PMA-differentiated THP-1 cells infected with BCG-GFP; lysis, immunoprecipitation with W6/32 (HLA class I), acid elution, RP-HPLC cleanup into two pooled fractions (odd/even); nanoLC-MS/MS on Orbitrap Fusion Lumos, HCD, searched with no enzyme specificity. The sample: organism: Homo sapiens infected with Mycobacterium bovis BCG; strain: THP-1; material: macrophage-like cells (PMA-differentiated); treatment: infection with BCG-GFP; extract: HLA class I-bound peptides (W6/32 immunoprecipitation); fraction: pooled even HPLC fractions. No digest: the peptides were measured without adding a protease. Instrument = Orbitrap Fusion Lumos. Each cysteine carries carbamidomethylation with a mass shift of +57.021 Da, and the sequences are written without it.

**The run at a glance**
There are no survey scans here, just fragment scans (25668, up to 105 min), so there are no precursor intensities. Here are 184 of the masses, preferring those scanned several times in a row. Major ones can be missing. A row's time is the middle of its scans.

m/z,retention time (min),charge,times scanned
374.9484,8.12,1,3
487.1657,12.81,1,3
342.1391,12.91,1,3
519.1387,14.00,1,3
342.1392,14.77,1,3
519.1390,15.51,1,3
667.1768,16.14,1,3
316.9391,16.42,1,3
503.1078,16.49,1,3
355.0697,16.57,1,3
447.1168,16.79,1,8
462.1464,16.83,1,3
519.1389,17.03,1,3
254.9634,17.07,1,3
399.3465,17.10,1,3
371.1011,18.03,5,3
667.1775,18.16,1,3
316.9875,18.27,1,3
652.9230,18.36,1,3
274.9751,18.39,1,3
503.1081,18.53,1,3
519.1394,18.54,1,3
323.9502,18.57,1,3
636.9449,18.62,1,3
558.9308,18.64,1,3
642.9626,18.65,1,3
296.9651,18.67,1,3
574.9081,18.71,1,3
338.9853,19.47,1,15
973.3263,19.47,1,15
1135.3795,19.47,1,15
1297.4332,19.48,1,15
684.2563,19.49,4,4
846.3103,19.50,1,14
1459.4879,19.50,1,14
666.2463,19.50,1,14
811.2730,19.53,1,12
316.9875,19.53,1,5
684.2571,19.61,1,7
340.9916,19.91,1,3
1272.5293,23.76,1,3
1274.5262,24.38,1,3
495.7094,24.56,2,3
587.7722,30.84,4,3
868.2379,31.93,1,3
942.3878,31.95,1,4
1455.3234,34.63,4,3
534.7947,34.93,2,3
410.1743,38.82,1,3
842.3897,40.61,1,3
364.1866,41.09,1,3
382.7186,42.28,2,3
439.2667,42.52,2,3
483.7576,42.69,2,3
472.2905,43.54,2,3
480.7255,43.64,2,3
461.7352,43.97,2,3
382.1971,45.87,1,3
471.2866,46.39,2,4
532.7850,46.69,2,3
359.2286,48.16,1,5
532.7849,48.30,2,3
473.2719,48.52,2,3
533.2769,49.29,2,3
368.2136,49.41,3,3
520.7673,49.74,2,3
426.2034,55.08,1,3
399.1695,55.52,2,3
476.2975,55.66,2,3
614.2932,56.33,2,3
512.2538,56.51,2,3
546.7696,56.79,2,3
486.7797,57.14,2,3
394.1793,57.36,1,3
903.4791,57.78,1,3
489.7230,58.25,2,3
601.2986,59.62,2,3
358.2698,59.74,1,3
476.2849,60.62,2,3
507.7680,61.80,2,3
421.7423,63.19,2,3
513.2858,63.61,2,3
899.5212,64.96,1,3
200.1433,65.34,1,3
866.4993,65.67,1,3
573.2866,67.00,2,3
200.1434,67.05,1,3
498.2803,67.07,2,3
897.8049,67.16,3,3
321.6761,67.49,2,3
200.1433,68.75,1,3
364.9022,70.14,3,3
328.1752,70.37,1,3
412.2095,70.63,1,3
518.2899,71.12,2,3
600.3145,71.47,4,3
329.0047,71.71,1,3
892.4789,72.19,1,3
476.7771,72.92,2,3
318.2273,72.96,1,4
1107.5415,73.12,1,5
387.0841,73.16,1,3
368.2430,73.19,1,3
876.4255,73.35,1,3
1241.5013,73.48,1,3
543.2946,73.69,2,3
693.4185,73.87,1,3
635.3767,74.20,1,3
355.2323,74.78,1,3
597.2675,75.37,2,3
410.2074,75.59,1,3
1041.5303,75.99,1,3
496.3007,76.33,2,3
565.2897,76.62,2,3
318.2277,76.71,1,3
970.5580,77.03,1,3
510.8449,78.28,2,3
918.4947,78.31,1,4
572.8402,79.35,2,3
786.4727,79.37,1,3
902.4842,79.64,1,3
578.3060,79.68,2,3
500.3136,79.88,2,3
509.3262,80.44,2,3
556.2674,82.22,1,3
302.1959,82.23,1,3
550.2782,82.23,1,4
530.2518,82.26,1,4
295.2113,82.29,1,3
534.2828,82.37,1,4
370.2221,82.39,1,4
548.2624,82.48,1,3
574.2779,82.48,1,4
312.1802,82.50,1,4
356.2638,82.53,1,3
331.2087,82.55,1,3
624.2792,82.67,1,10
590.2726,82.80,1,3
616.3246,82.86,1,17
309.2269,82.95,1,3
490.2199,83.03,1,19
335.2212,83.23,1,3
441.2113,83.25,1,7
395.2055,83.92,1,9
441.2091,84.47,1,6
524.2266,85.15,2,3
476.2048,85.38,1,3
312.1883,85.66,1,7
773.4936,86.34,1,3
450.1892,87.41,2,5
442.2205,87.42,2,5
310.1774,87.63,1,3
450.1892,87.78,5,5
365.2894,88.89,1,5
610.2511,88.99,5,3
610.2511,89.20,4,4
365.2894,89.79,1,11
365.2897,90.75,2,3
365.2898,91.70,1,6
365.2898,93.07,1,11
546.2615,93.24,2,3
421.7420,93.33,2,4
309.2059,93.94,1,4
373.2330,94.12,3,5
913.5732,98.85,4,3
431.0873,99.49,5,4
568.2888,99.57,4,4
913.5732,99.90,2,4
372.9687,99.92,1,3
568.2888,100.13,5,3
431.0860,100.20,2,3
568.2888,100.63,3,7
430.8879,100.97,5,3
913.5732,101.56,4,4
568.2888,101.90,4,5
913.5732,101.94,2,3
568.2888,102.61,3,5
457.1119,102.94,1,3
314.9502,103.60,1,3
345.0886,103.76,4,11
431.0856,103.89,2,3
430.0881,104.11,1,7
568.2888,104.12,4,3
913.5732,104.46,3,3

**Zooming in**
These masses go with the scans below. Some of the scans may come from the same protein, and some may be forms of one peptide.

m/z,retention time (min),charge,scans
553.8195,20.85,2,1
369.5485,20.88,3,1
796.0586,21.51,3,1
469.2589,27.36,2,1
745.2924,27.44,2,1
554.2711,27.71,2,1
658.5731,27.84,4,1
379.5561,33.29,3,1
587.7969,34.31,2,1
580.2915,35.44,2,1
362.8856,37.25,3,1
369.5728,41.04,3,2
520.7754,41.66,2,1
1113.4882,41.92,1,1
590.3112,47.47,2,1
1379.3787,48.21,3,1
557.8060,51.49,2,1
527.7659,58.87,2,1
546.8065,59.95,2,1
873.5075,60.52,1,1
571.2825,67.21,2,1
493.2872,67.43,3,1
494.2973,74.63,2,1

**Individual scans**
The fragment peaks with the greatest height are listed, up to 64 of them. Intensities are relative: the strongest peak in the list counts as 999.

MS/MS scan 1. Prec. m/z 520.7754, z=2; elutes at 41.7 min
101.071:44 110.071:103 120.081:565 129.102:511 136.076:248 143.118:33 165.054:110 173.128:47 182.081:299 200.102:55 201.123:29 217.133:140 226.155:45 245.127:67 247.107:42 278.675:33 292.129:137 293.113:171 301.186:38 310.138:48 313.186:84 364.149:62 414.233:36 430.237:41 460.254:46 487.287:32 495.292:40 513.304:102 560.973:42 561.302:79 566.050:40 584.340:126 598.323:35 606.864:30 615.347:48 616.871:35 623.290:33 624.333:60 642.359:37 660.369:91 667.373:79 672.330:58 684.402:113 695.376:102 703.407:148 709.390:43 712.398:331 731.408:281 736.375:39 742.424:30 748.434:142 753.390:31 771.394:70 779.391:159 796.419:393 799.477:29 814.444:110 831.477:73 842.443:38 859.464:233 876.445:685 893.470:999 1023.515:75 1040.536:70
Plausible peptides:
1) FPSKTVAQY | high, 99%
Protein: Integrin alpha-6 (ITGA6, P23229, Homo sapiens)
Peak identities: 182.081 y1, 310.138 y2, 709.390 y6, 796.419 y7, 893.470 y8, 245.127 b2, 460.254 b4, 561.302 b5, 660.369 b6, 731.408 b7, 859.464 b8, 430.237 b8++, 292.129 y2-H2O, 293.113 y2-NH3, 364.149 y3-NH3, 779.391 y7-NH3, 876.445 y8-NH3, 642.359 b6-H2O, 842.443 b8-NH3, 217.133 a2, 703.407 a7, 1040.536 precursor, 173.128 internal TV-CO, 200.102 internal AQ, 201.123 internal TV, 313.186 internal PSK, 414.233 internal PSKT, 513.304 internal PSKTV, 584.340 internal PSKTVA, 101.071 Imm-Q, 120.081 Imm-F, 136.076 Imm-Y

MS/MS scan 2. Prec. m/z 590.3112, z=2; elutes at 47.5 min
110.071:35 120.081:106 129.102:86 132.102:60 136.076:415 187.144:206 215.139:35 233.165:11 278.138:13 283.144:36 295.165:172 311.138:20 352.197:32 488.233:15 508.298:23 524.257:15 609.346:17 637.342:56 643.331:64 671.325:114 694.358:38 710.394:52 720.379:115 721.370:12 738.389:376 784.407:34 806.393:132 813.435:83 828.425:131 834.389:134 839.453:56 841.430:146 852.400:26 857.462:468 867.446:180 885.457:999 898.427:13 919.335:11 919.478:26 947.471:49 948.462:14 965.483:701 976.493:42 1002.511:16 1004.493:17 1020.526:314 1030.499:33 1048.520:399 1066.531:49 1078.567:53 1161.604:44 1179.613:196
Plausible peptides:
1) TLHRETFYL | high, 99%
Protein: G1/S-specific cyclin-E2 (CCNE2, O96020, Homo sapiens)
Peak identities: 132.102 y1, 295.165 y2, 828.425 y6, 965.483 y7, 1078.567 y8, 215.139 b2, 352.197 b3, 508.298 b4, 637.342 b5, 738.389 b6, 885.457 b7, 1048.520 b8, 947.471 y7-H2O, 948.462 y7-NH3, 720.379 b6-H2O, 867.446 b7-H2O, 187.144 a2, 609.346 a5, 710.394 a6, 857.462 a7, 1020.526 a8, 1179.613 precursor, 283.144 internal FY-CO, 311.138 internal FY, 524.257 internal HRET, 110.071 Imm-H, 120.081 Imm-F, 136.076 Imm-Y

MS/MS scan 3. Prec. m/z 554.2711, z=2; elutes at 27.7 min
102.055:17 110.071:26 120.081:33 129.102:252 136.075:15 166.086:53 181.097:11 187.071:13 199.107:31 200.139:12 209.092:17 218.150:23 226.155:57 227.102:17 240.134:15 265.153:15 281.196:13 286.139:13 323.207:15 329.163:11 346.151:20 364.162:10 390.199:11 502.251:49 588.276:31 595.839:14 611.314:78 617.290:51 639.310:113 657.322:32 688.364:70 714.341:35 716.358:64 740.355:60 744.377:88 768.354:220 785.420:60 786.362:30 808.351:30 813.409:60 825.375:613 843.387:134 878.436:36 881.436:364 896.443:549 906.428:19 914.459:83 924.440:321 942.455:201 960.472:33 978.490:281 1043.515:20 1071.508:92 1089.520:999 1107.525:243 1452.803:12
Plausible peptides:
1) EPHRHEGVF | high, 99%
Protein: RNA 2'-O-methyltransferase FBLL1 (FBLL1, A6NHQ2, Homo sapiens) (or a close relative)
Peak identities: 166.086 y1, 265.153 y2, 588.276 y5, 744.377 y6, 881.436 y7, 978.490 y8, 227.102 b2, 364.162 b3, 657.322 b5, 329.163 b5++, 786.362 b6, 843.387 b7, 942.455 b8, 960.472 y8-H2O, 209.092 b2-H2O, 346.151 b3-H2O, 502.251 b4-H2O, 639.310 b5-H2O, 768.354 b6-H2O, 825.375 b7-H2O, 924.440 b8-H2O, 102.055 a1, 199.107 a2, 914.459 a8, 1107.525 precursor, 187.071 internal EG, 286.139 internal EGV, 714.341 internal PHRHEG, 110.071 Imm-H, 120.081 Imm-F

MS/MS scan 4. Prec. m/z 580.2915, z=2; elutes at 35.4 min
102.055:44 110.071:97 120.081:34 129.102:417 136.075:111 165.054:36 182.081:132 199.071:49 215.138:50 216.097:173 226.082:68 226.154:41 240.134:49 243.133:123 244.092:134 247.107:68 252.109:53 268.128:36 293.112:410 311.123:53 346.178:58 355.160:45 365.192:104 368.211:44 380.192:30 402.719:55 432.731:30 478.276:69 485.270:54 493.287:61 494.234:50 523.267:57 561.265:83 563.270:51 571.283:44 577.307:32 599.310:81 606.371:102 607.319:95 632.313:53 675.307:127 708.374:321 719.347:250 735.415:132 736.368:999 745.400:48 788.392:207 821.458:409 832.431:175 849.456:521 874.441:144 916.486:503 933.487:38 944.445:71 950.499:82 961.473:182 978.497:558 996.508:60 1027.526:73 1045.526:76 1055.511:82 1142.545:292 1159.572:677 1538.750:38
Plausible peptides:
1) NEKINHLEY | high, 99%
Protein: Double-strand-break repair protein rad21 homolog (RAD21, O60216, Homo sapiens)
Peak identities: 182.081 y1, 311.123 y2, 561.265 y4, 675.307 y5, 788.392 y6, 916.486 y7, 1045.526 y8, 523.267 y8++, 244.092 b2, 485.270 b4, 599.310 b5, 736.368 b6, 849.456 b7, 978.497 b8, 293.112 y2-H2O, 1027.526 y8-H2O, 226.082 b2-H2O, 355.160 b3-NH3, 719.347 b6-NH3, 832.431 b7-NH3, 961.473 b8-NH3, 216.097 a2, 708.374 a6, 821.458 a7, 950.499 a8, 571.283 precursor-H2O++, 1159.572 precursor, 215.138 internal LE-CO, 243.133 internal LE, 252.109 internal NH, 365.192 internal INH, 380.192 internal HLE, 478.276 internal INHL, 493.287 internal KINH, 494.234 internal NHLE, 102.055 Imm-E, 110.071 Imm-H, 136.075 Imm-Y

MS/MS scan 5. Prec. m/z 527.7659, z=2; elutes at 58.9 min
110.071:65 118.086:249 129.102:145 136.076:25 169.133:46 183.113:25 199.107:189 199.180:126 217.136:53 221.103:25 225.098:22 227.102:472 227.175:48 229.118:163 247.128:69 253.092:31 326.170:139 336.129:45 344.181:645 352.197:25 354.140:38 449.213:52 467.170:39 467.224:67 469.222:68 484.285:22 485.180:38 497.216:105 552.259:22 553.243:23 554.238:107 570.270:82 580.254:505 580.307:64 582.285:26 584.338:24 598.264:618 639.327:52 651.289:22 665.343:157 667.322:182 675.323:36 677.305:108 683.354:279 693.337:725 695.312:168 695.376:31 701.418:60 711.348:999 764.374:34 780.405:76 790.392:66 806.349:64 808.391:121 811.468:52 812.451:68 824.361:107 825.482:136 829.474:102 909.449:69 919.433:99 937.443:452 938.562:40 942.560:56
Plausible peptides:
1) LMDHTIPEV | high, 99%
Protein: Syntenin-1 (SDCBP, O00560, Homo sapiens)
Peak identities: 118.086 y1, 247.128 y2, 344.181 y3, 695.376 y6, 497.216 b4, 598.264 b5, 711.348 b6, 937.443 b8, 469.222 b8++, 229.118 y2-H2O, 326.170 y3-H2O, 580.254 b5-H2O, 693.337 b6-H2O, 790.392 b7-H2O, 919.433 b8-H2O, 217.136 a2, 570.270 a5, 683.354 a6, 909.449 a8, 199.107 internal PE-CO, 225.098 internal DH-CO, 227.102 internal PE, 253.092 internal DH, 336.129 internal DHT-H2O, 352.197 internal HTI, 354.140 internal DHT, 467.224 internal DHTI, 485.180 internal MDHT, 110.071 Imm-H

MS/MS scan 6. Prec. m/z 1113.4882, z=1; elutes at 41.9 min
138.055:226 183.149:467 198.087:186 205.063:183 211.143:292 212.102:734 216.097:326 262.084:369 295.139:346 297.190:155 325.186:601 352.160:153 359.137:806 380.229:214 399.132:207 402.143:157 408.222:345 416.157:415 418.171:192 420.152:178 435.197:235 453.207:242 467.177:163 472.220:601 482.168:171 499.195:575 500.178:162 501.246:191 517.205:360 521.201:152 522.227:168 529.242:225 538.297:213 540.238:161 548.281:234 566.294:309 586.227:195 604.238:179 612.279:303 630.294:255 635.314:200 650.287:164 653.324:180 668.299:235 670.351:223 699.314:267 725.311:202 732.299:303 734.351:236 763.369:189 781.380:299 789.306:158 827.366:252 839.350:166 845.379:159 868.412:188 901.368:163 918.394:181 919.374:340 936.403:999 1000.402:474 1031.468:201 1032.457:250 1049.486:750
Plausible peptides:
1) LPNM[Oxidation]GTSQSY | fairly high, 95%
Protein: BBSome complex assembly protein BBS10 (BBS10, Q8TAM1, Homo sapiens)
Peak identities: 789.306 y7, 1000.402 y9, 211.143 b2, 325.186 b3, 472.220 b4, 529.242 b5, 630.294 b6, 845.379 b8, 725.311 y7-CH4SO, 839.350 y8-CH4SO, 936.403 y9-CH4SO, 408.222 b4-CH4SO, 566.294 b6-CH4SO, 612.279 b6-H2O, 653.324 b7-CH4SO, 699.314 b7-H2O, 781.380 b8-CH4SO, 827.366 b8-H2O, 868.412 b9-CH4SO, 183.149 a2, 297.190 a3, 501.246 a5, 1049.486 precursor-CH4SO, 359.137 internal PNM[Oxidation], 416.157 internal PNM[Oxidation]G, 420.152 internal NM[Oxidation]GT, 517.205 internal PNM[Oxidation]GT, 604.238 internal PNM[Oxidation]GTS

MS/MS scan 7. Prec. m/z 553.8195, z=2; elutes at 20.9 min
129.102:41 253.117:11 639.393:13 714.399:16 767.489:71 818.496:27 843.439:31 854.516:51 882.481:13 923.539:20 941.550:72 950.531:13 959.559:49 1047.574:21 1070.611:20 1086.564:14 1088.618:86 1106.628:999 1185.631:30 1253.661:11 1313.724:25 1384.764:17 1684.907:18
Plausible peptides:
1) RPKKEKSSF | high, 99%
Protein: E3 ubiquitin-protein ligase MYCBP2 (MYCBP2, O75592, Homo sapiens)
Peak identities: 253.117 y2, 950.531 y8, 639.393 b5, 767.489 b6, 854.516 b7, 941.550 b8, 923.539 b8-H2O, 1106.628 precursor

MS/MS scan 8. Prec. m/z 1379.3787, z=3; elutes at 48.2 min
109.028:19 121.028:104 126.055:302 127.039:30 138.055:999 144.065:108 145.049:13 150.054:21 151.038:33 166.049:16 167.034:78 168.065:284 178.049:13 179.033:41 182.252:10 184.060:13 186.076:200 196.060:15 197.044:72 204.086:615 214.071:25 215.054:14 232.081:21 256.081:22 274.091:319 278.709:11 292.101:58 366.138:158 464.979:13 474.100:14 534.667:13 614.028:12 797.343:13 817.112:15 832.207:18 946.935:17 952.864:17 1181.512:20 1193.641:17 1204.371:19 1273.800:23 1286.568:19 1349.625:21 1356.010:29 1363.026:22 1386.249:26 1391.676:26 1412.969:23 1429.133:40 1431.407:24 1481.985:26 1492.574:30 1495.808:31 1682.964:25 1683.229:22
Plausible peptides: unknown

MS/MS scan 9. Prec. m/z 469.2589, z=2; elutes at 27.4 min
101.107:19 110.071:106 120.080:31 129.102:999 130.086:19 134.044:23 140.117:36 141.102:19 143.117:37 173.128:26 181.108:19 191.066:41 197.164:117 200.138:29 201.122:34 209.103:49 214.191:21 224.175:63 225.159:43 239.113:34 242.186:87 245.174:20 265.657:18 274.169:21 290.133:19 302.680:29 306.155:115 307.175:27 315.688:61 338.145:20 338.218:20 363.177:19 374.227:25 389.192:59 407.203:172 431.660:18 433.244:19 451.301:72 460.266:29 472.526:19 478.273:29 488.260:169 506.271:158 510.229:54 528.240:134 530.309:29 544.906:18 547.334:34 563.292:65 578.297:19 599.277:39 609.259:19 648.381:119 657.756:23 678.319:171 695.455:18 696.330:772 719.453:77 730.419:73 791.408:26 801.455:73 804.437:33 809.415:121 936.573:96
Plausible peptides:
1) KLPAHTVGD | high, 99%
Protein: Progranulin (GRN, P28799, Homo sapiens)
Peak identities: 134.044 y1, 191.066 y2, 290.133 y3, 528.240 y5, 599.277 y6, 696.330 y7, 809.415 y8, 242.186 b2, 547.334 b5, 274.169 b5++, 648.381 b6, 374.227 b7++, 510.229 y5-H2O, 678.319 y7-H2O, 791.408 y8-H2O, 224.175 b2-H2O, 225.159 b2-NH3, 530.309 b5-NH3, 265.657 b5-NH3++, 315.688 b6-H2O++, 730.419 b7-NH3, 101.107 a1, 214.191 a2, 173.128 internal TV-CO, 181.108 internal AH-CO, 201.122 internal TV, 209.103 internal AH, 239.113 internal HT, 306.155 internal PAH, 407.203 internal PAHT, 506.271 internal PAHTV, 563.292 internal PAHTVG, 110.071 Imm-H

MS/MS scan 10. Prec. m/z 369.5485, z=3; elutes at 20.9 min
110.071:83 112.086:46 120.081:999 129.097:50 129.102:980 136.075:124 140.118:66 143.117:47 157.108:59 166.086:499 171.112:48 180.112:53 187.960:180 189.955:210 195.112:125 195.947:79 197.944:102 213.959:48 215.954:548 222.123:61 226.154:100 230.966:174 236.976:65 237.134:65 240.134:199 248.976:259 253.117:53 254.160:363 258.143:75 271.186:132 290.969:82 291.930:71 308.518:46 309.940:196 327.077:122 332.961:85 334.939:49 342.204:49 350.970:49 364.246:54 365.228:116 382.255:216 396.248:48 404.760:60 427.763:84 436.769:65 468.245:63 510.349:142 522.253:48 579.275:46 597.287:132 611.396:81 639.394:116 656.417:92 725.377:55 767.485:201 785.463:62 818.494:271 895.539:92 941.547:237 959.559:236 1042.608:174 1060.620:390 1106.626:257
Same neutral mass as scan 7, in a different charge state and at about the same time. The peaks in common include that scan's b5, b6, b8 and y2.
Plausible peptides:
1) RPKKEKSSF | high, 99%
Protein: E3 ubiquitin-protein ligase MYCBP2 (MYCBP2, O75592, Homo sapiens)
Peak identities: 166.086 y1, 253.117 y2, 468.245 y4, 597.287 y5, 725.377 y6, 254.160 b2, 382.255 b3, 510.349 b4, 639.394 b5, 767.485 b6, 427.763 b7++, 941.547 b8, 579.275 y5-H2O, 237.134 b2-NH3, 364.246 b3-H2O, 365.228 b3-NH3, 611.396 a5, 1106.626 precursor, 112.086 Imm-R-NH3, 120.081 Imm-F

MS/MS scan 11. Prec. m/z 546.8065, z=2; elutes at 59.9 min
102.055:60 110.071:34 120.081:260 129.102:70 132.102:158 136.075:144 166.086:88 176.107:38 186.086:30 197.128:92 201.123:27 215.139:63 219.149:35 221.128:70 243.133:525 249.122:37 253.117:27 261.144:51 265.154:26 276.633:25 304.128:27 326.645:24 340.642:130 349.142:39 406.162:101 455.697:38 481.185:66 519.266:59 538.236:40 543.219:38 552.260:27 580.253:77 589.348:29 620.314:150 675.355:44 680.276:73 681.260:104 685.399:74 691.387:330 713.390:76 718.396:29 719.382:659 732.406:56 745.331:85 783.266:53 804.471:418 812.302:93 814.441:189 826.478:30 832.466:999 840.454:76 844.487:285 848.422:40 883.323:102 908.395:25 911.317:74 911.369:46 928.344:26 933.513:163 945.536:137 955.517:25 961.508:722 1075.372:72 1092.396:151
Plausible peptides:
1) FTNRTVLEL | high, 99%
Protein: Protein-lysine N-methyltransferase EEF2KMT (EEF2KMT, Q96G04, Homo sapiens)
Peak identities: 132.102 y1, 261.144 y2, 844.487 y7, 945.536 y8, 249.122 b2, 519.266 b4, 620.314 b5, 719.382 b6, 832.466 b7, 961.508 b8, 243.133 y2-H2O, 826.478 y7-H2O, 221.128 a2, 691.387 a6, 804.471 a7, 933.513 a8, 201.123 internal TV, 102.055 Imm-E, 120.081 Imm-F

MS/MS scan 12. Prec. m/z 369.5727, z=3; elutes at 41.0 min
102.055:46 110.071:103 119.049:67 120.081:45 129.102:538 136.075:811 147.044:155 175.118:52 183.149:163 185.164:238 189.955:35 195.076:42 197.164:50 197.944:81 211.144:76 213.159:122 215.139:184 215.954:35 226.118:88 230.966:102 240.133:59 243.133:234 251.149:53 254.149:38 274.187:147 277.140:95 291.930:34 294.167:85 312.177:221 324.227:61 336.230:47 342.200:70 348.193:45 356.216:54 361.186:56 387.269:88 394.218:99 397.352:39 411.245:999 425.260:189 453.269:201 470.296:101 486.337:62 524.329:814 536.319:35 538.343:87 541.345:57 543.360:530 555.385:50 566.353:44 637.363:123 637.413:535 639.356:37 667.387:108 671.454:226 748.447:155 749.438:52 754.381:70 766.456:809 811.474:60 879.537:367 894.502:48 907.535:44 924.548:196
Plausible peptides:
1) KVLEILHRV | high, 99%
Protein: Probable E3 ubiquitin-protein ligase HERC4 (HERC4, Q5GLZ8, Homo sapiens)
Peak identities: 274.187 y2, 411.245 y3, 524.329 y4, 637.413 y5, 766.456 y6, 879.537 y7, 470.296 b4, 394.218 y3-NH3, 748.447 y6-H2O, 211.144 b2-NH3, 324.227 b3-NH3, 453.269 b4-NH3, 566.353 b5-NH3, 185.164 internal VL-CO, 213.159 internal VL, 215.139 internal LE-CO, 243.133 internal LE, 251.149 internal LH, 294.167 internal HR, 342.200 internal VLE, 356.216 internal LEI, 102.055 Imm-E, 110.071 Imm-H

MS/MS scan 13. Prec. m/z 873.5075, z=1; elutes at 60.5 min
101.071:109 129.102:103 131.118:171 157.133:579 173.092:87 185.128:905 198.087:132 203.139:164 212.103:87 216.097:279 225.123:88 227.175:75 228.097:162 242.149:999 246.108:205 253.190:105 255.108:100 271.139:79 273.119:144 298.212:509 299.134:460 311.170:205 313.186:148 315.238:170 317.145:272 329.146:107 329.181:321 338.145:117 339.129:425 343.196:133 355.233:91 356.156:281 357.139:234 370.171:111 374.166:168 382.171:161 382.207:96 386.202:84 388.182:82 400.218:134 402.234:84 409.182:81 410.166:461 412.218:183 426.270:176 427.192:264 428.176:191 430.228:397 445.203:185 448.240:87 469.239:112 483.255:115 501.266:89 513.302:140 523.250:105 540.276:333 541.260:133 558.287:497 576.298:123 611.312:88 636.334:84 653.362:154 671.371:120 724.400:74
Plausible peptides:
1) AIIQSGTAL | fairly high, 95%
Protein: Neuroligin-4, X-linked (NLGN4X, Q8N0W4, Homo sapiens) (or a close relative)
Peak identities: 203.139 y2, 448.240 y5, 576.298 y6, 185.128 b2, 298.212 b3, 426.270 b4, 513.302 b5, 671.371 b7, 343.196 y4-H2O, 430.228 y5-H2O, 558.287 y6-H2O, 653.362 b7-H2O, 724.400 b8-H2O, 157.133 a2, 228.097 internal SGT-H2O, 246.108 internal SGT, 255.108 internal QSG-H2O, 273.119 internal QSG, 311.170 internal IQS-H2O, 317.145 internal SGTA, 329.181 internal IQS, 355.233 internal IIQ, 374.166 internal QSGT, 386.202 internal IQSG, 101.071 Imm-Q

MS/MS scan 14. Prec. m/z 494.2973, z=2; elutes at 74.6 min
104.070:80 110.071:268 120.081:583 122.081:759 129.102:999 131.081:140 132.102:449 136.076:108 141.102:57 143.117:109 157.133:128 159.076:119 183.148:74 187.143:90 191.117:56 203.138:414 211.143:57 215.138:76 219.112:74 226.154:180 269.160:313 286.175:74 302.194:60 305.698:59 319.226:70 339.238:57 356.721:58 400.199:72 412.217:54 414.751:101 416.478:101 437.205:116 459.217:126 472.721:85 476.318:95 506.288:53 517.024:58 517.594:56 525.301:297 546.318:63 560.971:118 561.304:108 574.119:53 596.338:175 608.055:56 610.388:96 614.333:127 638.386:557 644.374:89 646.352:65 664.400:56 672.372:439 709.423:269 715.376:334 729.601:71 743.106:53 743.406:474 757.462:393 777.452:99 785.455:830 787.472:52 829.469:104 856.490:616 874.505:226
Plausible peptides:
1) LPKADIFAL | fairly high, 95%
Protein: Wee1-like protein kinase (WEE1, P30291, Homo sapiens) (or a close relative)
Peak identities: 132.102 y1, 203.138 y2, 777.452 y7, 874.505 y8, 211.143 b2, 339.238 b3, 525.301 b5, 638.386 b6, 785.455 b7, 856.490 b8, 183.148 a2, 610.388 a6, 757.462 a7, 412.217 internal PKAD, 672.372 internal PKADIF, 120.081 Imm-F

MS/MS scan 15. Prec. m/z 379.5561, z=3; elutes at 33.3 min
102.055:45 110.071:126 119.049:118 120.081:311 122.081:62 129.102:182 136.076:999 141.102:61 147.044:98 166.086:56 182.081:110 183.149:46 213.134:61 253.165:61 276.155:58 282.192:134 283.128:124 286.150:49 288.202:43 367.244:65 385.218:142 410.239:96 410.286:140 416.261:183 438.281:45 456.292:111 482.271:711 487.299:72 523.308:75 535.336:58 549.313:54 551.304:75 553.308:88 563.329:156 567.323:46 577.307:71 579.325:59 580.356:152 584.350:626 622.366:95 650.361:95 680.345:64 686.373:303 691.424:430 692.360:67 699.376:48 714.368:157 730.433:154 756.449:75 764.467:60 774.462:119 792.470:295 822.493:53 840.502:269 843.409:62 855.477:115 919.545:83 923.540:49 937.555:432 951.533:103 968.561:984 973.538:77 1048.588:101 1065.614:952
Plausible peptides:
1) APLRDPALRQ | high, 99%
Protein: Progranulin (GRN, P28799, Homo sapiens)
Peak identities: 416.261 y3, 487.299 y4, 584.350 y5, 699.376 y6, 855.477 y7, 968.561 y8, 1065.614 y9, 438.281 b4, 553.308 b5, 650.361 b6, 286.150 y2-NH3, 567.323 y5-NH3, 951.533 y8-NH3, 1048.588 y9-NH3, 141.102 a2, 410.286 a4, 622.366 a6, 367.244 internal PLR, 385.218 internal LRD, 482.271 internal PLRD, 579.325 internal PLRDP

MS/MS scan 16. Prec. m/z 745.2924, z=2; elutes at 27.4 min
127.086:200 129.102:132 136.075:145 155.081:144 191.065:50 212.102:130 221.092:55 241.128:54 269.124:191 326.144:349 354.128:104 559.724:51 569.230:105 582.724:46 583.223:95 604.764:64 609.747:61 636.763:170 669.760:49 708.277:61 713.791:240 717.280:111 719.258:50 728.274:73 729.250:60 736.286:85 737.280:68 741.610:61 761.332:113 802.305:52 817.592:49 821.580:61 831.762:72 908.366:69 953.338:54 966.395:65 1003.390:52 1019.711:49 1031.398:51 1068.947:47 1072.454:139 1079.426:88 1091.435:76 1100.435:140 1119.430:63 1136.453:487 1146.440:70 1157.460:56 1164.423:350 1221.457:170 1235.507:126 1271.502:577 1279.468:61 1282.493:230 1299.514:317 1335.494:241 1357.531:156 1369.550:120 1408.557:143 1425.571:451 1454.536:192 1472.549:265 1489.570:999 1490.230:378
Plausible peptides:
1) GPGGGPGGSHM[Oxidation]GGNYGD | high, 99%
Protein: RNA-binding protein FUS (FUS, P35637, Homo sapiens)
Peak identities: 191.065 y2, 354.128 y3, 729.250 y7, 953.338 y9, 582.724 y12++, 1221.457 y13, 1335.494 y15, 155.081 b2, 212.102 b3, 269.124 b4, 326.144 b5, 761.332 b10, 908.366 b11, 1136.453 b14, 1299.514 b15, 802.305 y8-CH4SO, 1003.390 y11-CH4SO, 1100.435 y12-CH4SO, 1157.460 y13-CH4SO, 1271.502 y15-CH4SO, 1072.454 b14-CH4SO, 1119.430 b14-NH3, 559.724 b14-H2O++, 1282.493 b15-NH3, 669.760 b16-H2O++, 127.086 a2, 241.128 a4, 736.286 precursor-H2O++, 1489.570 precursor, 136.075 Imm-Y

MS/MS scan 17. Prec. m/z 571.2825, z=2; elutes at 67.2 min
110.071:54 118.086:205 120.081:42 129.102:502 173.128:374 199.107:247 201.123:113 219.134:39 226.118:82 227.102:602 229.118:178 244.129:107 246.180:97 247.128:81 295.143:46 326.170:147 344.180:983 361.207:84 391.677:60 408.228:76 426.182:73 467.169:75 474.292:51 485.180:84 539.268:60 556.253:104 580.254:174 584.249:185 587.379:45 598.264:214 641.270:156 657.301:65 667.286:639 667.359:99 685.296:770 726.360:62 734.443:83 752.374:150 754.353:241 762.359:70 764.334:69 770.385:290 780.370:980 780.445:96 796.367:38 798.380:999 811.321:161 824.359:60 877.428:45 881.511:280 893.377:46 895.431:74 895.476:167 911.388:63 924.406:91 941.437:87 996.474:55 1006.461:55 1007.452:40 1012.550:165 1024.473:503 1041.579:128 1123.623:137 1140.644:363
Against scan 5, the neutral mass is about 87.03 Da heavier. Recurring here: scan 5's y1, y2 and y3. Shifted by that mass: that scan's b4 to 584.249 (b5 here), b5 to 685.296 (b6 here), b6 to 798.380 (b7 here), b8 to 1024.473 (b9 here).
Plausible peptides:
1) SLMDHTIPEV | high, 99%
Protein: Syntenin-1 (SDCBP, O00560, Homo sapiens)
Peak identities: 118.086 y1, 247.128 y2, 344.180 y3, 941.437 y8, 201.123 b2, 584.249 b5, 685.296 b6, 798.380 b7, 895.431 b8, 1024.473 b9, 229.118 y2-H2O, 326.170 y3-H2O, 667.286 b6-H2O, 780.370 b7-H2O, 877.428 b8-H2O, 1006.461 b9-H2O, 173.128 a2, 556.253 a5, 657.301 a6, 770.385 a7, 996.474 a9, 199.107 internal PE-CO, 227.102 internal PE, 485.180 internal MDHT, 110.071 Imm-H

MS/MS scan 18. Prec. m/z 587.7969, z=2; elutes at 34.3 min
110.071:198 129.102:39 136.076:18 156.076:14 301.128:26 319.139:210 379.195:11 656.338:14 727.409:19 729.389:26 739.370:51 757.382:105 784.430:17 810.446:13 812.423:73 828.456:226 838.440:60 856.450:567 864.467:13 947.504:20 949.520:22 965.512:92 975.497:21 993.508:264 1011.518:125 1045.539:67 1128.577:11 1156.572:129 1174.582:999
Plausible peptides:
1) ELREQTVHY | high, 99%
Protein: OTU domain-containing protein 1 (OTUD1, Q5VV17, Homo sapiens)
Peak identities: 319.139 y2, 1045.539 y8, 656.338 b5, 757.382 b6, 379.195 b6++, 856.450 b7, 993.508 b8, 301.128 y2-H2O, 739.370 b6-H2O, 838.440 b7-H2O, 975.497 b8-H2O, 729.389 a6, 828.456 a7, 965.512 a8, 1174.582 precursor, 110.071 Imm-H, 136.076 Imm-Y

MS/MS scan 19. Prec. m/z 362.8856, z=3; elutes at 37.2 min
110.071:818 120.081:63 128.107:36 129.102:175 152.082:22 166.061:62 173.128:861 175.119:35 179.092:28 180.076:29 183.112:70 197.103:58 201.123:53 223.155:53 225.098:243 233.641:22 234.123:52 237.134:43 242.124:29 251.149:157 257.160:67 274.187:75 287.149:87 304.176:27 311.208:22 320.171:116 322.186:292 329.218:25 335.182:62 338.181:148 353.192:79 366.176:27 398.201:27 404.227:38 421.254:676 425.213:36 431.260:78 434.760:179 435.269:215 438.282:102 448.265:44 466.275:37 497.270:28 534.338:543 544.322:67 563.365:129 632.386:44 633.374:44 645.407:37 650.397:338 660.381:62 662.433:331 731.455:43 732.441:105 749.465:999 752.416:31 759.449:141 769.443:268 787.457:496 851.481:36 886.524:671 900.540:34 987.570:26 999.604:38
Plausible peptides:
1) SLHSKLFRV | high, 99%
Protein: Atos homolog protein A (ATOSA, Q32MH5, Homo sapiens)
Peak identities: 274.187 y2, 421.254 y3, 534.338 y4, 662.433 y5, 749.465 y6, 886.524 y7, 999.604 y8, 201.123 b2, 338.181 b3, 425.213 b4, 257.160 y2-NH3, 404.227 y3-NH3, 645.407 y5-NH3, 731.455 y6-H2O, 732.441 y6-NH3, 434.760 y7-H2O++, 183.112 b2-H2O, 320.171 b3-H2O, 173.128 a2, 197.103 internal HS-CO, 223.155 internal LH-CO, 225.098 internal HS, 251.149 internal LH, 304.176 internal FR, 311.208 internal SKL-H2O, 329.218 internal SKL, 335.182 internal HSK-H2O, 353.192 internal HSK, 466.275 internal LHSK, 110.071 Imm-H, 120.081 Imm-F

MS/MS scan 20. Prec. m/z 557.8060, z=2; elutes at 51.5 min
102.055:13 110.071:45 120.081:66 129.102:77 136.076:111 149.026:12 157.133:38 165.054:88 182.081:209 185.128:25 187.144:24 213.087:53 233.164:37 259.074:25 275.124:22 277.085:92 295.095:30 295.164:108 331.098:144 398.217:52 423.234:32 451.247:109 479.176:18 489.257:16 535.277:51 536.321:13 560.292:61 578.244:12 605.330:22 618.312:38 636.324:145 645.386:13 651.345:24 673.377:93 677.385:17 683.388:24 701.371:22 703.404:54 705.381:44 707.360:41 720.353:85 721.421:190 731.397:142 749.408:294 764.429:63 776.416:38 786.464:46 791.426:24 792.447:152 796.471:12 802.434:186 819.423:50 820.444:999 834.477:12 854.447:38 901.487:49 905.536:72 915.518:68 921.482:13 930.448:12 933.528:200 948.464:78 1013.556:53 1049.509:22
Plausible peptides:
1) FLHHTLALY | high, 99%
Protein: Tyrosine-protein phosphatase non-receptor type 7 (PTPN7, P35236, Homo sapiens)
Peak identities: 182.081 y1, 295.164 y2, 854.447 y7, 398.217 b3, 535.277 b4, 636.324 b5, 749.408 b6, 820.444 b7, 933.528 b8, 618.312 b5-H2O, 731.397 b6-H2O, 802.434 b7-H2O, 915.518 b8-H2O, 233.164 a2, 792.447 a7, 905.536 a8, 157.133 internal LA-CO, 185.128 internal LA, 275.124 internal HH, 423.234 internal HTLA, 489.257 internal LHHT, 110.071 Imm-H, 120.081 Imm-F, 136.076 Imm-Y
Looks chimeric with: KLSEFDVEM[Oxidation], 2+, precursor 557.26. Ions: 295.095 y2, 605.330 b5, 720.353 b6, 819.423 b7, 948.464 b8

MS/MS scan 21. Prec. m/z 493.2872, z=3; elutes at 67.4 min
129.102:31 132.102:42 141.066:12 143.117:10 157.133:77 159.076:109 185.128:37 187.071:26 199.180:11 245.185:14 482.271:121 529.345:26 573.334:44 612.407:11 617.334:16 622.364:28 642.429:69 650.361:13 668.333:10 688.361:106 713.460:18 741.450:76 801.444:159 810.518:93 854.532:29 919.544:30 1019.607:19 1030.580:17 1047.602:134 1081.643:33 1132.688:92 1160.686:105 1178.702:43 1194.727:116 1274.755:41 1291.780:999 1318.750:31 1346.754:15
Plausible peptides:
1) DAPLRDPALRQLL | high, 99%
Protein: Progranulin (GRN, P28799, Homo sapiens)
Peak identities: 132.102 y1, 245.185 y2, 529.345 y4, 642.429 y5, 713.460 y6, 810.518 y7, 1081.643 y9, 1194.727 y10, 1291.780 y11, 187.071 b2, 668.333 b6, 617.334 b11++, 1346.754 b12, 1274.755 y11-NH3, 159.076 a2, 1318.750 a12, 157.133 internal AL-CO, 185.128 internal AL, 482.271 internal PLRD, 650.361 internal PLRDPA

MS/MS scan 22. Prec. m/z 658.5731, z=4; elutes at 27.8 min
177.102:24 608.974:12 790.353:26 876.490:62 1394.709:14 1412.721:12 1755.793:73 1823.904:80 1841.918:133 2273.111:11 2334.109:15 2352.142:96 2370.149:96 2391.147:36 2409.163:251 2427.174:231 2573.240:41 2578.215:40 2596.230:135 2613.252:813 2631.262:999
Plausible peptides:
1) GFGPGKMDSRGEHRQDRRERPY | fairly high, 90%
Protein: RNA-binding protein FUS (FUS, P35637, Homo sapiens)
Peak identities: 1412.721 y10, 1841.918 y14, 2273.111 y18, 2370.149 y19, 2427.174 y20, 790.353 b8, 1755.793 b16, 1394.709 y10-H2O, 1823.904 y14-H2O, 2352.142 y19-H2O, 2409.163 y20-H2O, 177.102 a2, 2631.262 precursor

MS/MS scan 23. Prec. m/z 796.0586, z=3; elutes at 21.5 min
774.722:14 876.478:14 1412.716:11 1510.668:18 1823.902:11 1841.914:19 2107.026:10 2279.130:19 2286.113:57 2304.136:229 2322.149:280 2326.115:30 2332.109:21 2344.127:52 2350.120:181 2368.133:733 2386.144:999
Against scan 22, the neutral mass is about 245.11 Da lighter. The peaks in common include scan 22's y10 and y14. Shifted by that mass: that scan's b16 to 1510.668 (b13 here).
Plausible peptides:
1) PGKM[Oxidation]DSRGEHRQDRRERPY | low, 60%
Protein: RNA-binding protein FUS (FUS, P35637, Homo sapiens), if the peptide is right
Peak identities: 876.478 y6, 1412.716 y10, 1841.914 y14, 1510.668 b13, 1823.902 y14-H2O, 774.722 precursor-CH4SO+++, 2386.144 precursor

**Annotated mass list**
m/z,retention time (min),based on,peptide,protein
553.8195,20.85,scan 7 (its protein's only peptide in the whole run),RPKKEKSSF,MYCBP2 (rests on one peptide)
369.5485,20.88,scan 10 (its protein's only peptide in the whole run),RPKKEKSSF,MYCBP2 (rests on one peptide)
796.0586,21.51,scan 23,PGKM[Oxidation]DSRGEHRQDRRERPY (uncertain),"FUS, if the peptide is right"
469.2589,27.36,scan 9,KLPAHTVGD,GRN
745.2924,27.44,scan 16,GPGGGPGGSHM[Oxidation]GGNYGD,FUS
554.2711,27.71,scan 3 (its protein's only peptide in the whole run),EPHRHEGVF,FBLL1 (or a close relative) (rests on one peptide)
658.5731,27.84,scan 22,GFGPGKMDSRGEHRQDRRERPY,FUS
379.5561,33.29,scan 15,APLRDPALRQ,GRN
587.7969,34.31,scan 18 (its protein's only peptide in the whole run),ELREQTVHY,OTUD1 (rests on one peptide)
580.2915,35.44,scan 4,NEKINHLEY,RAD21
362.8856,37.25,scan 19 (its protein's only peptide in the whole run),SLHSKLFRV,ATOSA (rests on one peptide)
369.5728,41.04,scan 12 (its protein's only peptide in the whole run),KVLEILHRV,HERC4 (rests on one peptide)
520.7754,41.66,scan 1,FPSKTVAQY,ITGA6
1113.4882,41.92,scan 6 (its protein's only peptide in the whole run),LPNM[Oxidation]GTSQSY,BBS10 (rests on one peptide)
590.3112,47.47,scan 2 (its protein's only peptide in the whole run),TLHRETFYL,CCNE2 (rests on one peptide)
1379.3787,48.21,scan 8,unknown,-
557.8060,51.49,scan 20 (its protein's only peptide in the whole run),FLHHTLALY,PTPN7 (rests on one peptide)
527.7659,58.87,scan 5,LMDHTIPEV,SDCBP
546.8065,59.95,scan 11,FTNRTVLEL,EEF2KMT
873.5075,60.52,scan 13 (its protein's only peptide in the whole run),AIIQSGTAL,NLGN4X (or a close relative) (rests on one peptide)
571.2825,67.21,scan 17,SLMDHTIPEV,SDCBP
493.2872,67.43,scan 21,DAPLRDPALRQLL,GRN
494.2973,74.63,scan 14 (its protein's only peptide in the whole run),LPKADIFAL,WEE1 (or a close relative) (rests on one peptide)

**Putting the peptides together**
- Scans 5 and 17: 2 peptides of Syntenin-1 (SDCBP, O00560, Homo sapiens). These scans cover residues 289-298 of its 298 residues.
- Scans 9, 15 and 21: 3 peptides of Progranulin (GRN, P28799, Homo sapiens). These scans cover residues 273-281 and 581-593 of its 593 residues.
- Scans 16 and 22: 2 peptides of RNA-binding protein FUS (FUS, P35637, Homo sapiens). These scans cover residues 454-470 and 505-526 of its 526 residues. Scan 23 may belong here too.